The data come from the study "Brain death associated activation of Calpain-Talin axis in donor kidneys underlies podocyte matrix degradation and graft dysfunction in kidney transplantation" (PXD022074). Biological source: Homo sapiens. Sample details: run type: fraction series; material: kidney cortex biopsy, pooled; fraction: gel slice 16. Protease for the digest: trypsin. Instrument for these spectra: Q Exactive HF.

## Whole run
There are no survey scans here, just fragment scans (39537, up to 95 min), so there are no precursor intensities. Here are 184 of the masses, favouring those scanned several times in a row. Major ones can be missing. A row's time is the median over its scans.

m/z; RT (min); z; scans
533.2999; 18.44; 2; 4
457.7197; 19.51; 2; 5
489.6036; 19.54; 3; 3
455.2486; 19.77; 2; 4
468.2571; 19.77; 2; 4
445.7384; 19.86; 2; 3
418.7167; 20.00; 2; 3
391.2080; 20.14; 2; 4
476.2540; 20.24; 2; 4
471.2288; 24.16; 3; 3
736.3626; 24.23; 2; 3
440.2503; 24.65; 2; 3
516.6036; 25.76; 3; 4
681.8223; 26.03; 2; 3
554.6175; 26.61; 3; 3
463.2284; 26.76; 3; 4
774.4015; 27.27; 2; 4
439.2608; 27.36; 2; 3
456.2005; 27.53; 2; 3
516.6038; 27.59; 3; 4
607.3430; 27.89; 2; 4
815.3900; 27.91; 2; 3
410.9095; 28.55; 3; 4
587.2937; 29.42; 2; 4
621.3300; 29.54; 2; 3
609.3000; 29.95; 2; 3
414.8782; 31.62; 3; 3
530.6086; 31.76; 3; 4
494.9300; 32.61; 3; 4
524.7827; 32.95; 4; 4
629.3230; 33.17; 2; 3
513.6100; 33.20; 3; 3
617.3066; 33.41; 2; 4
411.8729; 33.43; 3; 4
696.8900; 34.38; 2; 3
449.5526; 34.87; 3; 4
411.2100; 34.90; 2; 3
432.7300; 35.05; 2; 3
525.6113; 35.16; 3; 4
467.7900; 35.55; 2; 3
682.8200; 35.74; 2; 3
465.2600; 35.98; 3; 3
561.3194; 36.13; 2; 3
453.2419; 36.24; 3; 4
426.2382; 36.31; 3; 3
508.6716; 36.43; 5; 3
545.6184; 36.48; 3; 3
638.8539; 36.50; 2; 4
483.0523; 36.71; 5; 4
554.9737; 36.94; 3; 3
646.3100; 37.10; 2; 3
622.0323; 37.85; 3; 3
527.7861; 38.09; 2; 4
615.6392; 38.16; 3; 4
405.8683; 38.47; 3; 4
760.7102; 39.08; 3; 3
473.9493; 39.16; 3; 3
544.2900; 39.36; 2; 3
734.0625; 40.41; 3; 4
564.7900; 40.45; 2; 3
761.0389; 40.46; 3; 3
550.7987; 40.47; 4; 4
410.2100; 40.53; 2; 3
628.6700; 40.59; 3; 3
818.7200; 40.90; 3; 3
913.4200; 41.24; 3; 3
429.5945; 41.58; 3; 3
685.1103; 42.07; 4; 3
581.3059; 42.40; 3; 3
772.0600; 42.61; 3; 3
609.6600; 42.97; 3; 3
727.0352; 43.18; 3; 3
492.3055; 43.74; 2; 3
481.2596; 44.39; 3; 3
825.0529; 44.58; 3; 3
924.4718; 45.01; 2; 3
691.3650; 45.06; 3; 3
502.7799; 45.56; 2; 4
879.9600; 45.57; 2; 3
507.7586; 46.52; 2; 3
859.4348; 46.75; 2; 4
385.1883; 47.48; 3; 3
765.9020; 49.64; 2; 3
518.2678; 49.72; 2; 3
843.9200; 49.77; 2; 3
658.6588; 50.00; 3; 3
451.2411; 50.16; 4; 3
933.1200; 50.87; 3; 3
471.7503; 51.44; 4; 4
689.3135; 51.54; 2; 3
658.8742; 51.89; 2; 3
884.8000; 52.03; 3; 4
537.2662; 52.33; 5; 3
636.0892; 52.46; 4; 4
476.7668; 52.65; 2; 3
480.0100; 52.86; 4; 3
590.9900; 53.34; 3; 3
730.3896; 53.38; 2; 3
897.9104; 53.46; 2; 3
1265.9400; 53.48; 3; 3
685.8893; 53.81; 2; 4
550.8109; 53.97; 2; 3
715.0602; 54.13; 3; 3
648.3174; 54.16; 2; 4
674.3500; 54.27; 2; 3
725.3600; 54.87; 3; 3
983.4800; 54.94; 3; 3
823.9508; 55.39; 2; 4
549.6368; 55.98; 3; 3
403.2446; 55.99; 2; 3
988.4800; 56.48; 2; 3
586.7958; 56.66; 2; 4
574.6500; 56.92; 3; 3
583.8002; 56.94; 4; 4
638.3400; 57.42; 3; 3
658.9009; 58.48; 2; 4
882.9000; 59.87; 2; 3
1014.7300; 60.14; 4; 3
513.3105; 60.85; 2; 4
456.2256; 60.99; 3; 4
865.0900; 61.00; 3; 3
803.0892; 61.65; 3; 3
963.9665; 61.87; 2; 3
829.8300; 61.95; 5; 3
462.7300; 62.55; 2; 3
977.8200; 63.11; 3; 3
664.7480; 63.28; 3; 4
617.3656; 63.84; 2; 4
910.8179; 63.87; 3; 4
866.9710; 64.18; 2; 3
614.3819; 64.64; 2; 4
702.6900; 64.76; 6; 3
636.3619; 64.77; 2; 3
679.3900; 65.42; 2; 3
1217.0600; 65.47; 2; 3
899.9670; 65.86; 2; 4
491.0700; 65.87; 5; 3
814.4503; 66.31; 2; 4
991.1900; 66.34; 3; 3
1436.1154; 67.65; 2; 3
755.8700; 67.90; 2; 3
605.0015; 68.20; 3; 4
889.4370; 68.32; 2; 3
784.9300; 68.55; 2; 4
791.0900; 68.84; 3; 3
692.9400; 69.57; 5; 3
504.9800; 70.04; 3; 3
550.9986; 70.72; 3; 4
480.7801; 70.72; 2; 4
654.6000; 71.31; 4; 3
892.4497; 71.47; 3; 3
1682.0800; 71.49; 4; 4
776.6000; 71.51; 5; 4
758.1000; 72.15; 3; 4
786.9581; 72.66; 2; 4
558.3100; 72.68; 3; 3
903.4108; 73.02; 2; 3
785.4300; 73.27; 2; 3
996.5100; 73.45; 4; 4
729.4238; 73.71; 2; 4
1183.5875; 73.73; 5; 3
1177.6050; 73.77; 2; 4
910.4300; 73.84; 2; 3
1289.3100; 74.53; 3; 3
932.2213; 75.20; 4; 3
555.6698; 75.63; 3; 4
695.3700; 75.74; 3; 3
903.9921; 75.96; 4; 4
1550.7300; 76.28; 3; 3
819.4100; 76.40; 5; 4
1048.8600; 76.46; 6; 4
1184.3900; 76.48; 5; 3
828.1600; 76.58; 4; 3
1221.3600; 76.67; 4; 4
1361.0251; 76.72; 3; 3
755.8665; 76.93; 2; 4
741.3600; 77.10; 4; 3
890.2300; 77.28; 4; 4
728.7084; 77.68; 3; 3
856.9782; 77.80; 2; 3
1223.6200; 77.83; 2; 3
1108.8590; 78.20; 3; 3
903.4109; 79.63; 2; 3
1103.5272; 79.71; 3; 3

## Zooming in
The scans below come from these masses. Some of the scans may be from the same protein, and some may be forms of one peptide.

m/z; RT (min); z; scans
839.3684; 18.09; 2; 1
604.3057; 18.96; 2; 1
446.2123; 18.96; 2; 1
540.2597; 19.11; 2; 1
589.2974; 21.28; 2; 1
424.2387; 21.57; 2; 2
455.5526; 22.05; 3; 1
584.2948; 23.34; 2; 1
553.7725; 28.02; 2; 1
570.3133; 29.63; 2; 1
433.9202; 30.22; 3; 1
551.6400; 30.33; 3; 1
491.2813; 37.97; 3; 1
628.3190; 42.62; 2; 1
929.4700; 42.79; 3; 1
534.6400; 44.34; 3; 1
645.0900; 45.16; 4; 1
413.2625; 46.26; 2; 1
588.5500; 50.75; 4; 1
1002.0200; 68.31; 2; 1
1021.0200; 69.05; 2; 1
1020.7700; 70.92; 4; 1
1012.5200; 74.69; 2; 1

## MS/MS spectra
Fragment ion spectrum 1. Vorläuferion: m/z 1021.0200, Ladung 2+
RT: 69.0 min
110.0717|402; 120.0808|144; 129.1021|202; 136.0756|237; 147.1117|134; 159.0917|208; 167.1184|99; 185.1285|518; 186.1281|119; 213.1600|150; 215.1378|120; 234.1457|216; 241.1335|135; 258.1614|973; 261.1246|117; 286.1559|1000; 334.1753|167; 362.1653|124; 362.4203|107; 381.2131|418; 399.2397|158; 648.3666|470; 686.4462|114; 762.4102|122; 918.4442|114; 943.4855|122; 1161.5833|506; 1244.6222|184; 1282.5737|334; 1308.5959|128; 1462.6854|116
Peak annotations:
147.1117: y1 +K
234.1457: y2 +S
381.2131: y3 +F
648.3666: y6 +GPL
762.4102: y7 +N
1161.5833: y12
286.1559: b2 +WV
399.2397: b3 +L
129.1021: y1-H2O
1244.6222: y13-CH4SO
918.4442: b8-H2O
258.1614: a2
213.1600: int. VL
261.1246: int. LM[+15.9949]
334.1753: int. LYG
120.0808: imm(F)
136.0756: imm(Y)
159.0917: imm(W)
Candidate sequences:
#1 WVLYGLM[+15.9949]GGGDINGPLFSK as its M+1 isotope (prob. 90%)
Source protein: Quinone oxidoreductase PIG3 (TP53I3, Q53FA7)

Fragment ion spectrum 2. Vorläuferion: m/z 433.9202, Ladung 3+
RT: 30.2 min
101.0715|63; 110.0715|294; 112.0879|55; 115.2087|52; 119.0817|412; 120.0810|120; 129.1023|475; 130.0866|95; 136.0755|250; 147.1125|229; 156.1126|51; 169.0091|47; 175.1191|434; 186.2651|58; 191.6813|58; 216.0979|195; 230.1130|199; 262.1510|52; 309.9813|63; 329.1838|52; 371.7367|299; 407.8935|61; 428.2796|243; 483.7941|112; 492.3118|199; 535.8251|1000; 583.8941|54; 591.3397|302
Peak annotations:
175.1191: y1 +R
371.7367: y6(2+)
428.2796: y7(2+) +L
492.3118: y8(2+) +Q
535.8251: y9(2+) +S
230.1130: b2 +TQ
483.7941: y8-NH3(2+)
591.3397: y10-NH3(2+)
216.0979: int. QS
329.1838: int. SQL
101.0715: imm(Q)
112.0879: imm(R-NH3)
Candidate sequences:
#1 TQSQLAVQIRR (prob. 99%)
Source protein: Serine protease HTRA2, mitochondrial (HTRA2, O43464)

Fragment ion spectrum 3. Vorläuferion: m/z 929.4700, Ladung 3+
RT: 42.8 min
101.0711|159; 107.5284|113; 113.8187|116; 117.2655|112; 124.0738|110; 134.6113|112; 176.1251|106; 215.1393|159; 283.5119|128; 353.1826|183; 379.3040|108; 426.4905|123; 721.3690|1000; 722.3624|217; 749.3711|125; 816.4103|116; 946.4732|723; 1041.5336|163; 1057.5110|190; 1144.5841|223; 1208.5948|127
Peak annotations:
721.3690: y6
946.4732: y8 +PQ
1144.5841: y20(2+)
1208.5948: y21(2+) +Q
1057.5110: y9-NH3
353.1826: b3-H2O
215.1393: a2
101.0711: imm(Q)
Candidate sequences:
#1 ELQQAQTTRPESTQ[+0.9840]IQPQPGFC[+57.0215]IK (prob. 25%)
#2 ELQQAQTTRPESTQIQPQPGFC[+57.0215]IK as its M+1 isotope (prob. 20%)
#3 ELQQAQTTRPESTQIQ[+0.9840]PQPGFC[+57.0215]IK (prob. 10%)
#4 none of these (prob. 45%)
Source protein: PIH1 domain-containing protein 1 (PIH1D1, Q9NWS0), if the peptide is right

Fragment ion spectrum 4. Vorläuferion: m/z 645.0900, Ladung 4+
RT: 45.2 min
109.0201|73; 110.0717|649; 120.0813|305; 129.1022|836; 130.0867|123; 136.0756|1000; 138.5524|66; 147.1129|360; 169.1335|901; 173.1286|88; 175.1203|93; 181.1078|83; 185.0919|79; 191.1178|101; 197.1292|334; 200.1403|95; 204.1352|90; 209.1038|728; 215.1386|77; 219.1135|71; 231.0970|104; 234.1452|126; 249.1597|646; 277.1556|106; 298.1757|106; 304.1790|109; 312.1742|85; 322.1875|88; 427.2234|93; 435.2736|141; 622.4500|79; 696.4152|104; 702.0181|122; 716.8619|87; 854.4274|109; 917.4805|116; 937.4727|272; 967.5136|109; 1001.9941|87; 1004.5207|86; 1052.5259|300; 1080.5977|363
Peak annotations:
147.1129: y1 +K
204.1352: y2 +G
1004.5207: y9
716.8619: y12(2+) +HKY
937.4727: y16(2+)
1001.9941: y17(2+) +E
1052.5259: y18(2+) +T
702.0181: y18(3+)
277.1556: b2 +IY
129.1022: y1-H2O
130.0867: y1-NH3
249.1597: a2
169.1335: int. PV-CO
181.1078: int. AH-CO
197.1292: int. PV
209.1038: int. AH
231.0970: int. TE
298.1757: int. PVT
110.0717: imm(H)
136.0756: imm(Y)
Candidate sequences:
#1 IYPVTEIQEAHKYMEANKNIGK as its M+1 isotope (prob. 90%)
Source protein: Quinone oxidoreductase PIG3 (TP53I3, Q53FA7)

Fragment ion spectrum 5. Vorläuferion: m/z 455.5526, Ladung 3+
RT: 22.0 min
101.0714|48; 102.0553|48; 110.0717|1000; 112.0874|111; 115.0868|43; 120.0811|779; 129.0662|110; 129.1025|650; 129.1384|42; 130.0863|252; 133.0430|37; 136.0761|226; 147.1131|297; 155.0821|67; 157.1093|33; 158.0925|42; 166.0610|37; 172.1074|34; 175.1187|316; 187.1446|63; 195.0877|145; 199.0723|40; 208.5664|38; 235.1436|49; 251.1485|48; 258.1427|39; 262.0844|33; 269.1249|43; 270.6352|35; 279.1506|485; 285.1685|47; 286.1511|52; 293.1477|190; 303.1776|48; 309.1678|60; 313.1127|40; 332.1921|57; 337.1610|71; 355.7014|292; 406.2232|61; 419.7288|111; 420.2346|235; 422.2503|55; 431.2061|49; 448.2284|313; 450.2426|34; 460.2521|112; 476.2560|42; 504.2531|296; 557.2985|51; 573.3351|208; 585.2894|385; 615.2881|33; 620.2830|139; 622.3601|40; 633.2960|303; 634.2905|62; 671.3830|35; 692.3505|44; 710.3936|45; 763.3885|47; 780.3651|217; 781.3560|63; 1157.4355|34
Peak annotations:
175.1187: y1 +R
303.1776: y2 +Q
504.2531: y4 +SN
633.2960: y5 +E
780.3651: y6 +F
285.1685: b2 +RQ
448.2284: b3 +Y
585.2894: b4 +H
293.1477: b4(2+)
431.2061: b6(2+) +FE
157.1093: y1-H2O
158.0925: y1-NH3
286.1511: y2-NH3
615.2881: y5-H2O
420.2346: a3
557.2985: a4
101.0714: imm(Q)
102.0553: imm(E)
110.0717: imm(H)
112.0874: imm(R-NH3)
120.0811: imm(F)
136.0761: imm(Y)
Candidate sequences:
#1 RQYHFESNQR (prob. 99%)
Source protein: Peroxisomal biogenesis factor 3 (PEX3, P56589)
Probably co-isolated: AGAHLQGGAK [z=2] - b2 129.0662, y1 147.1131, y4 332.1921, b4 337.1610, b5 450.2426, y5 460.2521, y6 573.3351, b8 692.3505, y7 710.3936, b9 763.3885

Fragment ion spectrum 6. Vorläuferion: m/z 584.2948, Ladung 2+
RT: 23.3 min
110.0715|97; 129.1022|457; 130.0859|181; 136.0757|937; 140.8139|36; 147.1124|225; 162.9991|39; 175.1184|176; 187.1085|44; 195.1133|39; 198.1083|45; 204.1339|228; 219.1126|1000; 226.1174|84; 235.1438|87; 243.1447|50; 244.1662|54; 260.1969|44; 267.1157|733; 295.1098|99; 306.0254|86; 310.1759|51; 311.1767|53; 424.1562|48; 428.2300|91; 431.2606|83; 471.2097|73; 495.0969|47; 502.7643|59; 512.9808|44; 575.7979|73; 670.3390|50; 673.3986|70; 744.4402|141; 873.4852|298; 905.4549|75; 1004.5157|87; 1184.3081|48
Peak annotations:
147.1124: y1 +K
204.1339: y2 +G
431.2606: y4 +NI
673.3986: y6 +NK
744.4402: y7 +A
873.4852: y8 +E
1004.5157: y9 +M
502.7643: y9(2+)
295.1098: b2 +YM
424.1562: b3 +E
129.1022: y1-H2O
130.0859: y1-NH3
187.1085: y2-NH3
428.2300: y8-H2O(2+)
267.1157: a2
243.1447: int. NK
136.0757: imm(Y)
Candidate sequences:
#1 YMEANKNIGK (prob. 99%)
Source protein: Quinone oxidoreductase PIG3 (TP53I3, Q53FA7)

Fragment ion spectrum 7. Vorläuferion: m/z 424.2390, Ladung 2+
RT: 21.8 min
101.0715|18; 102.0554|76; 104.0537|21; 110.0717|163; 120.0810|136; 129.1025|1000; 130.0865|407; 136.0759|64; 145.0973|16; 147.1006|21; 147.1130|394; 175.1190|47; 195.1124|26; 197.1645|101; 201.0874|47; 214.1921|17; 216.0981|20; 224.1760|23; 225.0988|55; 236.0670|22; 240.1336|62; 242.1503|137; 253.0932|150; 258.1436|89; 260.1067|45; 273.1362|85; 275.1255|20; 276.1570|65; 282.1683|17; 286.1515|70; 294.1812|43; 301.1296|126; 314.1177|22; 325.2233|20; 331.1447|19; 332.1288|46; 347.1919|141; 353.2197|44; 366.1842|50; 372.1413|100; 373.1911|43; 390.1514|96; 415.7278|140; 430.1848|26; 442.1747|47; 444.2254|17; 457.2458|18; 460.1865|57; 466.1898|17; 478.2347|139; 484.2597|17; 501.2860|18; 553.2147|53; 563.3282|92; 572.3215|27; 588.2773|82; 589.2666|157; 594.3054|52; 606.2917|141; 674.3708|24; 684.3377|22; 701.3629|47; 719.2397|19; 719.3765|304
Peak annotations:
147.1130: y1 +K
276.1570: y2 +E
347.1919: y3 +A
478.2347: y4 +M
606.2917: y5 +Q
719.3765: y6 +L
501.2860: b4
572.3215: b5 +A
701.3629: b6 +E
129.1025: y1-H2O
130.0865: y1-NH3
258.1436: y2-H2O
588.2773: y5-H2O
589.2666: y5-NH3
224.1760: b2-H2O
353.2197: b3-NH3
484.2597: b4-NH3
684.3377: b6-NH3
214.1921: a2
415.7278: parent-NH3(2+)
201.0874: int. AE
242.1503: int. LQ
260.1067: int. QM
314.1177: int. MAE-H2O
331.1447: int. QMA
332.1288: int. MAE
373.1911: int. LQM
444.2254: int. LQMA
460.1865: int. QMAE
101.0715: imm(Q)
102.0554: imm(E)
104.0537: imm(M)
Candidate sequences:
#1 KLQMAEK (prob. 99%)
Source protein: Quinone oxidoreductase PIG3 (TP53I3, Q53FA7)

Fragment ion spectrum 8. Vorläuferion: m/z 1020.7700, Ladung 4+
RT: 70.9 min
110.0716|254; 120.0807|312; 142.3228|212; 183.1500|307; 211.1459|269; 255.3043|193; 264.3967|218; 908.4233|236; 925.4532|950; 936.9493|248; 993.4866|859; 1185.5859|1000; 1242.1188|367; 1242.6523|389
Peak annotations:
925.4532: y8
936.9493: b18(2+)
993.4866: b19(2+) +I
1185.5859: b23(2+)
1242.1188: b24(2+) +I
908.4233: b10-H2O
110.0716: imm(H)
120.0807: imm(F)
Candidate sequences:
#1 AFITHGGANGIYEAIYHGIPMVGIPLFADQPDNIAHMK as its M+1 isotope (prob. 55%)
#2 none of these (prob. 45%)
Source protein: UDP-glucuronosyltransferase 2B7 (UGT2B7, P16662), if the peptide is right

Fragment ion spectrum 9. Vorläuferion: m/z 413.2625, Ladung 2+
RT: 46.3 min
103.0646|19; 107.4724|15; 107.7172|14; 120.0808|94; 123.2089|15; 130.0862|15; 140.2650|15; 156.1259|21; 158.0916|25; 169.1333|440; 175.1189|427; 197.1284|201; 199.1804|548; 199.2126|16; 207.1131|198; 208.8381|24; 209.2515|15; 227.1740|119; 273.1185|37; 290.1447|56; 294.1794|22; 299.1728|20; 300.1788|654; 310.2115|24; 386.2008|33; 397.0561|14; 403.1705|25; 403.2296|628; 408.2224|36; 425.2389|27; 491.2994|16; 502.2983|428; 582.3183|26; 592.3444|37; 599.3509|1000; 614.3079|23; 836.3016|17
Peak annotations:
175.1189: y1 +R
290.1447: y2 +D
403.2296: y3 +L
502.2983: y4 +V
599.3509: y5 +P
300.1788: y5(2+)
227.1740: b2 +LL
158.0916: y1-NH3
273.1185: y2-NH3
386.2008: y3-NH3
582.3183: y5-NH3
199.1804: a2
169.1333: int. PV-CO
197.1284: int. PV
310.2115: int. LPV
425.2389: int. PVLD
Candidate sequences:
#1 LLPVLDR (prob. 50%)
#2 LIPVLDR (prob. 50%)
Leucine and isoleucine cannot be told apart here.
Source protein: Stomatin-like protein 2, mitochondrial (STOML2, Q9UJZ1) (or a close relative)

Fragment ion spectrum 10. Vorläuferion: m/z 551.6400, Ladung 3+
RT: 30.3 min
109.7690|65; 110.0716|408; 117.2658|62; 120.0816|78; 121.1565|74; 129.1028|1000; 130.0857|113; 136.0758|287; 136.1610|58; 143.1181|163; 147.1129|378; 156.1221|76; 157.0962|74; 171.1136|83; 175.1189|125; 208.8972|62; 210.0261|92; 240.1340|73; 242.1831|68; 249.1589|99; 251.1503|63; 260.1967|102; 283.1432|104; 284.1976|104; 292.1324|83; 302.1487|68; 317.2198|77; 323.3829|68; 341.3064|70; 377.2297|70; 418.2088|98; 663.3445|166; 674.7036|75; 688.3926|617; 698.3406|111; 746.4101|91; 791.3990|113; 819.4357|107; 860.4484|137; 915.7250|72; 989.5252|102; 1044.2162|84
Peak annotations: none made
Candidate sequences: no confident match

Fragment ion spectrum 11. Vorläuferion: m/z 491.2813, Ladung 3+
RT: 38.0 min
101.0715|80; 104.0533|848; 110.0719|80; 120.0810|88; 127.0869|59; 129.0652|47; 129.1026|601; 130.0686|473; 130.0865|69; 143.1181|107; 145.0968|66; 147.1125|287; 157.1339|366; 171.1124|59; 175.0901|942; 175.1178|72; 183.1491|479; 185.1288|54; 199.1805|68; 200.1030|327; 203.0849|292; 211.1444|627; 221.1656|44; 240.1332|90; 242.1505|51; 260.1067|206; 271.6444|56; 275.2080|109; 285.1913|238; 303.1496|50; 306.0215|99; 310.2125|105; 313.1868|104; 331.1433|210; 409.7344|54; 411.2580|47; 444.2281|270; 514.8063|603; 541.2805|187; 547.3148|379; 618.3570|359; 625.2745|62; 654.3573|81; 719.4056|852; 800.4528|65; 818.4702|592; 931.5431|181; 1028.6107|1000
Peak annotations:
147.1125: y1 +K
275.2080: y2 +K
547.3148: y5 +GSQ
618.3570: y6 +A
719.4056: y7 +T
818.4702: y8 +V
1028.6107: y10 +PL
514.8063: y10(2+)
203.0849: b2 +MA
260.1067: b3 +G
331.1433: b4 +A
444.2281: b5 +I
541.2805: b6 +P
654.3573: b7 +L
129.1026: y1-H2O
130.0865: y1-NH3
175.0901: a2
303.1496: a4
129.0652: int. AG
157.1339: int. AI-CO
183.1491: int. IP-CO
185.1288: int. AI
200.1030: int. AGA
211.1444: int. IP
242.1505: int. GAI
310.2125: int. PLV
313.1868: int. AGAI
411.2580: int. PLVT
101.0715: imm(Q)
104.0533: imm(M)
Candidate sequences:
#1 MAGAIPLVTAGSQKK (prob. 99%)
Source protein: Quinone oxidoreductase PIG3 (TP53I3, Q53FA7)

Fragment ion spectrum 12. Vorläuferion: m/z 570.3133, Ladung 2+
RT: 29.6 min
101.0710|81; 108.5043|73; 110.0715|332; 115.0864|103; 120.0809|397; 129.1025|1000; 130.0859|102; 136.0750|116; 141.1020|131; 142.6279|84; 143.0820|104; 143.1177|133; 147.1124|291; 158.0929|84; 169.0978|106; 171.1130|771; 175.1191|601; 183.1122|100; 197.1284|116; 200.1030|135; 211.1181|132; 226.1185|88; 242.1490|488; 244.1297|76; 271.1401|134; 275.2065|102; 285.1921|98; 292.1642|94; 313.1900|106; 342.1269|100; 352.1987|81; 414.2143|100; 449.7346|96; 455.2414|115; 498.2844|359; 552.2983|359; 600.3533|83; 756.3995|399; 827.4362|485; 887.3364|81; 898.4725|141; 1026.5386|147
Peak annotations:
147.1124: y1 +K
275.2065: y2 +K
756.3995: y6
827.4362: y7 +A
898.4725: y8 +A
449.7346: y8(2+)
1026.5386: y10 +GA
171.1130: b2 +LG
242.1490: b3 +A
313.1900: b4 +A
129.1025: y1-H2O
130.0859: y1-NH3
143.1177: a2
285.1921: a4
115.0864: int. AA-CO
143.0820: int. AA
200.1030: int. GAA
271.1401: int. GAAA
292.1642: int. YK
120.0809: imm(F)
136.0750: imm(Y)
Candidate sequences:
#1 LGAAAGFNYKK (prob. 99%)
Source protein: Quinone oxidoreductase PIG3 (TP53I3, Q53FA7)

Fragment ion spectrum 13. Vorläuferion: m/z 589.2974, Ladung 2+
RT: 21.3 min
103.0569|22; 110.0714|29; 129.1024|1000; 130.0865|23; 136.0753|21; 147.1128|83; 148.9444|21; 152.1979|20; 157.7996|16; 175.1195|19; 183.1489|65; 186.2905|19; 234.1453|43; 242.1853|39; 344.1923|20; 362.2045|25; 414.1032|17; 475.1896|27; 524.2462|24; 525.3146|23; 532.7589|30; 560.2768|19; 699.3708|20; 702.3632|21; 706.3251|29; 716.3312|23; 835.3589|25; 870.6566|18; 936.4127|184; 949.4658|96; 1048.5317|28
Peak annotations:
147.1128: y1 +K
706.3251: y6
835.3589: y7 +E
936.4127: y8 +T
532.7589: y9(2+) +K
242.1853: b2 +LK
129.1024: y1-H2O
130.0865: y1-NH3
524.2462: y9-NH3(2+)
Candidate sequences:
#1 LKTEGNEQMK (prob. 95%)
Source protein: Small glutamine-rich tetratricopeptide repeat-containing protein alpha (SGTA, O43765)

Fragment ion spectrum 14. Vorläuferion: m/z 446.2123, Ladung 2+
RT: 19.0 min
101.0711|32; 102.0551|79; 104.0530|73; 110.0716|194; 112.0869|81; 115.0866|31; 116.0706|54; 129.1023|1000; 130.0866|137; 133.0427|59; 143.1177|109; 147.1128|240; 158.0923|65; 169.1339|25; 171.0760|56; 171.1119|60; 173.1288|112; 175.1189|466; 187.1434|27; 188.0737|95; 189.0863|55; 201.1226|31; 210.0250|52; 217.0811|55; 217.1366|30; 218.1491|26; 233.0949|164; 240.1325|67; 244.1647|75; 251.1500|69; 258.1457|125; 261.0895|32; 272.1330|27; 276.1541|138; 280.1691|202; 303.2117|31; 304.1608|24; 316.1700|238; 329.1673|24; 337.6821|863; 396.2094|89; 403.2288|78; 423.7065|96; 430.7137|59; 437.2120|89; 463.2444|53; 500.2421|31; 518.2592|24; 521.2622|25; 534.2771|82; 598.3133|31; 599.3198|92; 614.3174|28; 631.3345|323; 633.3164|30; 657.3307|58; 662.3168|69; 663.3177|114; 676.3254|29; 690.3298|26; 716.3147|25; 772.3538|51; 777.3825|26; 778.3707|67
Peak annotations:
175.1189: y1 +R
303.2117: y2 +K
463.2444: y3 +C[+57.0215]
534.2771: y4 +A
631.3345: y5 +P
316.1700: y5(2+)
261.0895: b2 +ME
158.0923: y1-NH3
233.0949: a2
437.2120: parent-H2O(2+)
102.0551: imm(E)
104.0530: imm(M)
112.0869: imm(R-NH3)
133.0427: imm(C(cam))
Candidate sequences:
#1 MEPAC[+57.0215]KR (prob. 95%)
Source protein: Folate receptor beta (FOLR2, P14207)

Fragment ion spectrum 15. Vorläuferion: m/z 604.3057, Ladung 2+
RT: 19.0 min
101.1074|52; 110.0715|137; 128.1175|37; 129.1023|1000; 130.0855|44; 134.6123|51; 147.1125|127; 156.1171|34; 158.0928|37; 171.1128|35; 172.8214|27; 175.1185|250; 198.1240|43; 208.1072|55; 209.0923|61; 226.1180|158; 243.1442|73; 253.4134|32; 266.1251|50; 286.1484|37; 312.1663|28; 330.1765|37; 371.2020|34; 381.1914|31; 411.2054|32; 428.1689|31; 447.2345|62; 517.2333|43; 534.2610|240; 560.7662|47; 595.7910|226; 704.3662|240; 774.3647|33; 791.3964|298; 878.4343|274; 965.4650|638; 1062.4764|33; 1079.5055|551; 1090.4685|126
Peak annotations:
175.1185: y1 +R
447.2345: y4 +GSQ
534.2610: y5 +S
704.3662: y7 +GI
791.3964: y8 +S
878.4343: y9 +S
965.4650: y10 +S
1079.5055: y11 +N
243.1442: b2 +KN
330.1765: b3 +S
381.1914: b8(2+)
158.0928: y1-NH3
286.1484: y2-NH3
517.2333: y5-NH3
774.3647: y8-NH3
1062.4764: y11-NH3
226.1180: b2-NH3
312.1663: b3-H2O
101.1074: a1
595.7910: parent-NH3(2+)
171.1128: int. GI
Candidate sequences:
#1 KNSSSGISGSQR (prob. 99%)
Source protein: Serine protease HTRA2, mitochondrial (HTRA2, O43464)

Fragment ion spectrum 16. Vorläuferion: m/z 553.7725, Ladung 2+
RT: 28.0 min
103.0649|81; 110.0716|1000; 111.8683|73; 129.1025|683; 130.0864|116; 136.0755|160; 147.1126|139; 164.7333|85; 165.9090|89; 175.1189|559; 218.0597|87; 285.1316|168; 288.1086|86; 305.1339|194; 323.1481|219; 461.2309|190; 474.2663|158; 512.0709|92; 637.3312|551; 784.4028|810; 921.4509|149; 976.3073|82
Peak annotations:
175.1189: y1 +R
474.2663: y4 +AVE
637.3312: y5 +Y
784.4028: y6 +F
921.4509: y7 +H
461.2309: y7(2+)
323.1481: b3 +GQH
305.1339: b3-H2O
110.0716: imm(H)
136.0755: imm(Y)
Candidate sequences:
#1 GQHFYAVER (prob. 99%)
Source protein: Thyroid receptor-interacting protein 6 (TRIP6, Q15654)

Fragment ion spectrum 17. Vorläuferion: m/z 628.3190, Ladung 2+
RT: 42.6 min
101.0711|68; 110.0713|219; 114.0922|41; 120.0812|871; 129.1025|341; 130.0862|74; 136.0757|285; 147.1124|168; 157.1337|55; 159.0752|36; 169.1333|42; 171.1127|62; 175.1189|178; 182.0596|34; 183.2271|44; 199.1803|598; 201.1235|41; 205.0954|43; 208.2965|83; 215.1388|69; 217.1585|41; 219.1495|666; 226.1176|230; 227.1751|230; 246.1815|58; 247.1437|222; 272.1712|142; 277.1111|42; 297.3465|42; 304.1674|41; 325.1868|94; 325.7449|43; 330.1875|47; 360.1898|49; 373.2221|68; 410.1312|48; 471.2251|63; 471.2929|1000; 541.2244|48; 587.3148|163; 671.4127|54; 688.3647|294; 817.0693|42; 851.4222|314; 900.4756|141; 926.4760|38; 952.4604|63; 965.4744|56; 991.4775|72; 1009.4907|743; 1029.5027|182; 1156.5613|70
Peak annotations:
175.1189: y1 +R
272.1712: y2 +P
373.2221: y3 +T
587.3148: y5 +DV
688.3647: y6 +T
851.4222: y7 +Y
952.4604: y8 +T
1009.4907: y9 +G
1156.5613: y10 +F
247.1437: b2 +VF
304.1674: b3 +G
991.4775: y9-H2O
219.1495: a2
159.0752: int. GT
201.1235: int. VT
205.0954: int. FG
120.0812: imm(F)
136.0757: imm(Y)
Candidate sequences:
#1 VFGTYTDVTPR (prob. 99%)
Source protein: StAR-related lipid transfer protein 7, mitochondrial (STARD7, Q9NQZ5)

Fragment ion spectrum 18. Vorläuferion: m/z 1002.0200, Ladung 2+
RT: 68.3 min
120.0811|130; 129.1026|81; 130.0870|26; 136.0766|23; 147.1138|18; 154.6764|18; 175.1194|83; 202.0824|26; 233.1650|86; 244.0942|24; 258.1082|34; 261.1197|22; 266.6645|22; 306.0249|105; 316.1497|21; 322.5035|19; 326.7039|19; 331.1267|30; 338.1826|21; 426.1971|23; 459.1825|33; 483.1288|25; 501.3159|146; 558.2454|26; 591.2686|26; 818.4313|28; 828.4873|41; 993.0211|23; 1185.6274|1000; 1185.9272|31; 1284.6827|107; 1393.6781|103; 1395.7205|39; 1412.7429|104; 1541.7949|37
Peak annotations:
175.1194: y1 +R
501.3159: y4 +NVI
828.4873: y7 +VID
1185.6274: y10 +PME
1284.6827: y11 +V
1412.7429: y12 +Q
1541.7949: y13 +E
591.2686: b5
1395.7205: y12-NH3
233.1650: a2
993.0211: parent-H2O(2+)
202.0824: int. SN
258.1082: int. EQ
459.1825: int. SNEQ
120.0811: imm(F)
Candidate sequences:
#1 FISNEQVPMEVIDNVIR (prob. 90%)
Source protein: Iodotyrosine deiodinase 1 (IYD, Q6PHW0)

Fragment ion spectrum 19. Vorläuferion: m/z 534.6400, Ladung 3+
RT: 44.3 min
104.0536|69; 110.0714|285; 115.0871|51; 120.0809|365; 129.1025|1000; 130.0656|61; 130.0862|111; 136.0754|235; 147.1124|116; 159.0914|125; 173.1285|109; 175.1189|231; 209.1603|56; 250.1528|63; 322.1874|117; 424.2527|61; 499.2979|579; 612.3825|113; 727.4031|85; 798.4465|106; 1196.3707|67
Peak annotations:
175.1189: y1 +R
499.2979: y4 +PNL
250.1528: y4(2+)
612.3825: y5 +I
727.4031: y6 +D
798.4465: y7 +A
120.0809: imm(F)
Candidate sequences:
#1 KLTAKDFADIPNLR (prob. 90%)
Source protein: Mimecan (OGN, P20774)

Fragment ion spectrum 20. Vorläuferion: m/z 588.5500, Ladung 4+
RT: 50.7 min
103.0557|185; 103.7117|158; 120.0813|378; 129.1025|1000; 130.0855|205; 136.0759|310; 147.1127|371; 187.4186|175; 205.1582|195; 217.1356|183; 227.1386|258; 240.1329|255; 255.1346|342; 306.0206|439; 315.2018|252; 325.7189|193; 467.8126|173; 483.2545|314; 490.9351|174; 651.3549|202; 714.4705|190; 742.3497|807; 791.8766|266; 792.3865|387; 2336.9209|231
Peak annotations: none made
Candidate sequences: no peptide assigned

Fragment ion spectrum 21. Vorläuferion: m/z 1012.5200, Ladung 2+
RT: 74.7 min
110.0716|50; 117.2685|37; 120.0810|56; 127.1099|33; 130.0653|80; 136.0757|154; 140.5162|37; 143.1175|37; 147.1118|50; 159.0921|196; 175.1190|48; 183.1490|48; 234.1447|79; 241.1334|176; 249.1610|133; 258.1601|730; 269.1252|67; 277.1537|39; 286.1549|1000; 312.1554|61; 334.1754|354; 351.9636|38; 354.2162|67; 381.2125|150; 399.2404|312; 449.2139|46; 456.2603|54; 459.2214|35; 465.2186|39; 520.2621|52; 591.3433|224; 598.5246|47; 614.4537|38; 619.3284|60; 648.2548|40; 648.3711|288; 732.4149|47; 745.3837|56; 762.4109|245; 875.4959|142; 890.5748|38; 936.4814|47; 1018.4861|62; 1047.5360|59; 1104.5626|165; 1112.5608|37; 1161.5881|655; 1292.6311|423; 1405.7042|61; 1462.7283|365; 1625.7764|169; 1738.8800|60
Peak annotations:
147.1118: y1 +K
234.1447: y2 +S
381.2125: y3 +F
591.3433: y5 +PL
648.3711: y6 +G
762.4109: y7 +N
875.4959: y8 +I
1047.5360: y10 +GD
1104.5626: y11 +G
1161.5881: y12 +G
1292.6311: y13 +M
1405.7042: y14 +L
1462.7283: y15 +G
1625.7764: y16 +Y
1738.8800: y17 +L
286.1549: b2 +WV
399.2404: b3 +L
619.3284: b5 +YG
732.4149: b6 +L
745.3837: y7-NH3
258.1601: a2
249.1610: int. LY-CO
269.1252: int. NGP
277.1537: int. LY
334.1754: int. LYG
465.2186: int. YGLM
120.0810: imm(F)
136.0757: imm(Y)
159.0921: imm(W)
Candidate sequences:
#1 WVLYGLMGGGDINGPLFSK (prob. 99%)
Source protein: Quinone oxidoreductase PIG3 (TP53I3, Q53FA7)

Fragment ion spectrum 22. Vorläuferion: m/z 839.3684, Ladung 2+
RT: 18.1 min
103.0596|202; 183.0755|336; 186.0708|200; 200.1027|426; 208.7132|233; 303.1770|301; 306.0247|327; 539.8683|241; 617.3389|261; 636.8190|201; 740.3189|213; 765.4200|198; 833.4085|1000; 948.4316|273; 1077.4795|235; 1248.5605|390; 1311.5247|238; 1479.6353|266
Peak annotations:
303.1770: y2 +QR
617.3389: y5 +GKE
833.4085: y7 +SE
948.4316: y8 +D
1077.4795: y9 +E
200.1027: b2 +AQ
183.0755: b2-NH3
Candidate sequences:
#1 AQTEGNEDSEGKEQR (prob. 99%)
Source protein: StAR-related lipid transfer protein 7, mitochondrial (STARD7, Q9NQZ5)

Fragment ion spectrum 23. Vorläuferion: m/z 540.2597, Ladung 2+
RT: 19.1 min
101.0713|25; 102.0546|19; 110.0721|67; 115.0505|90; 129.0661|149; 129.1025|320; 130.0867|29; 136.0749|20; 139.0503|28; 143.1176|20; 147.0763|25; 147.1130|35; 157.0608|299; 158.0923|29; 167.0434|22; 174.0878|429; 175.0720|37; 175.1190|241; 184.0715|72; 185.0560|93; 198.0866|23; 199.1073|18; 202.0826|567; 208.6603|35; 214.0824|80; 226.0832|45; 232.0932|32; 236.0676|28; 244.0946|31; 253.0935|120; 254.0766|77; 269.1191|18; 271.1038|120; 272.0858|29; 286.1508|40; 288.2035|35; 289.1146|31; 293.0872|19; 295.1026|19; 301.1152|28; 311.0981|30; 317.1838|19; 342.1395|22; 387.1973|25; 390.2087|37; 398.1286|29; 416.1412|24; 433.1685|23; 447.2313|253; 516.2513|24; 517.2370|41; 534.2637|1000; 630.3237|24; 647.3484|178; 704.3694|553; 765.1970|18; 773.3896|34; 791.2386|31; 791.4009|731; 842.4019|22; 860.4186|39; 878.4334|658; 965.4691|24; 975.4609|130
Against scan 15, this peptide measures about 128.09 Da lighter. Recurring here: scan 15's y1, y4, y5, y7, y8, y9 and y10. Moved by the same mass: that scan's b3 to 202.0826 (b2 here).
Peak annotations:
175.1190: y1 +R
390.2087: y3 +SQ
447.2313: y4 +G
534.2637: y5 +S
647.3484: y6 +I
704.3694: y7 +G
791.4009: y8 +S
878.4334: y9 +S
965.4691: y10 +S
202.0826: b2 +NS
289.1146: b3 +S
433.1685: b5 +SG
158.0923: y1-NH3
286.1508: y2-NH3
516.2513: y5-H2O
517.2370: y5-NH3
630.3237: y6-NH3
773.3896: y8-H2O
387.1973: y8-H2O(2+)
860.4186: y9-H2O
184.0715: b2-H2O
185.0560: b2-NH3
271.1038: b3-H2O
272.0858: b3-NH3
416.1412: b5-NH3
174.0878: a2
147.0763: int. SS-CO
157.0608: int. SS-H2O
175.0720: int. SS
214.0824: int. SSG-H2O
232.0932: int. SSG
101.0713: imm(Q)
Candidate sequences:
#1 NSSSGISGSQR (prob. 99%)
Source protein: Serine protease HTRA2, mitochondrial (HTRA2, O43464)

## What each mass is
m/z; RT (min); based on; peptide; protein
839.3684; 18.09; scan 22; AQTEGNEDSEGKEQR; STARD7
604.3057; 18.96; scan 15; KNSSSGISGSQR; HTRA2
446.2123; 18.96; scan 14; MEPAC[+57.0215]KR; FOLR2
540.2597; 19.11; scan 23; NSSSGISGSQR; HTRA2
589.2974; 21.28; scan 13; LKTEGNEQMK; SGTA
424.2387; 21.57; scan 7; KLQMAEK; TP53I3
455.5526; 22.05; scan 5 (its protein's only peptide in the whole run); RQYHFESNQR; PEX3 (rests on one peptide)
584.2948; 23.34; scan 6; YMEANKNIGK; TP53I3
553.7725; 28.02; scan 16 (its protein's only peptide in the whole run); GQHFYAVER; TRIP6 (rests on one peptide)
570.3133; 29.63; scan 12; LGAAAGFNYKK; TP53I3
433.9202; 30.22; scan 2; TQSQLAVQIRR; HTRA2
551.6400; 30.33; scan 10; not assigned; -
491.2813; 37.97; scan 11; MAGAIPLVTAGSQKK; TP53I3
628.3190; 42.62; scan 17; VFGTYTDVTPR; STARD7
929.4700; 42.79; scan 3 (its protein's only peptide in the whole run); ELQQAQTTRPESTQ[+0.9840]IQPQPGFC[+57.0215]IK (only a guess); PIH1D1, if the peptide is right (rests on one peptide)
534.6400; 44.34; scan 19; KLTAKDFADIPNLR; OGN
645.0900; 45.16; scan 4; IYPVTEIQEAHKYMEANKNIGK as its M+1 isotope; TP53I3
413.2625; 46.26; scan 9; LLPVLDR (I or L uncertain); STOML2 (or a close relative)
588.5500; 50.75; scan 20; not assigned; -
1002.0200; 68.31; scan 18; FISNEQVPMEVIDNVIR; IYD
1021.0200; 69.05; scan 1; WVLYGLM[+15.9949]GGGDINGPLFSK as its M+1 isotope; TP53I3
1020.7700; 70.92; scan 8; AFITHGGANGIYEAIYHGIPMVGIPLFADQPDNIAHMK as its M+1 isotope (uncertain); UGT2B7, if the peptide is right
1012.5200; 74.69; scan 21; WVLYGLMGGGDINGPLFSK; TP53I3

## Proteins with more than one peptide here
- Scans 1, 4, 6, 7, 11, 12 and 21: 6 peptides of Quinone oxidoreductase PIG3 (TP53I3, Q53FA7). These scans cover residues 163-194, 235-253 and 304-325 of its 332 residues.
- Scans 2, 15 and 23: 3 peptides of Serine protease HTRA2, mitochondrial (HTRA2, O43464). These scans cover residues 348-359 and 433-443 of its 458 residues.
- Scans 17 and 22: 2 peptides of StAR-related lipid transfer protein 7, mitochondrial (STARD7, Q9NQZ5). These scans cover residues 126-140 and 167-177 of its 370 residues.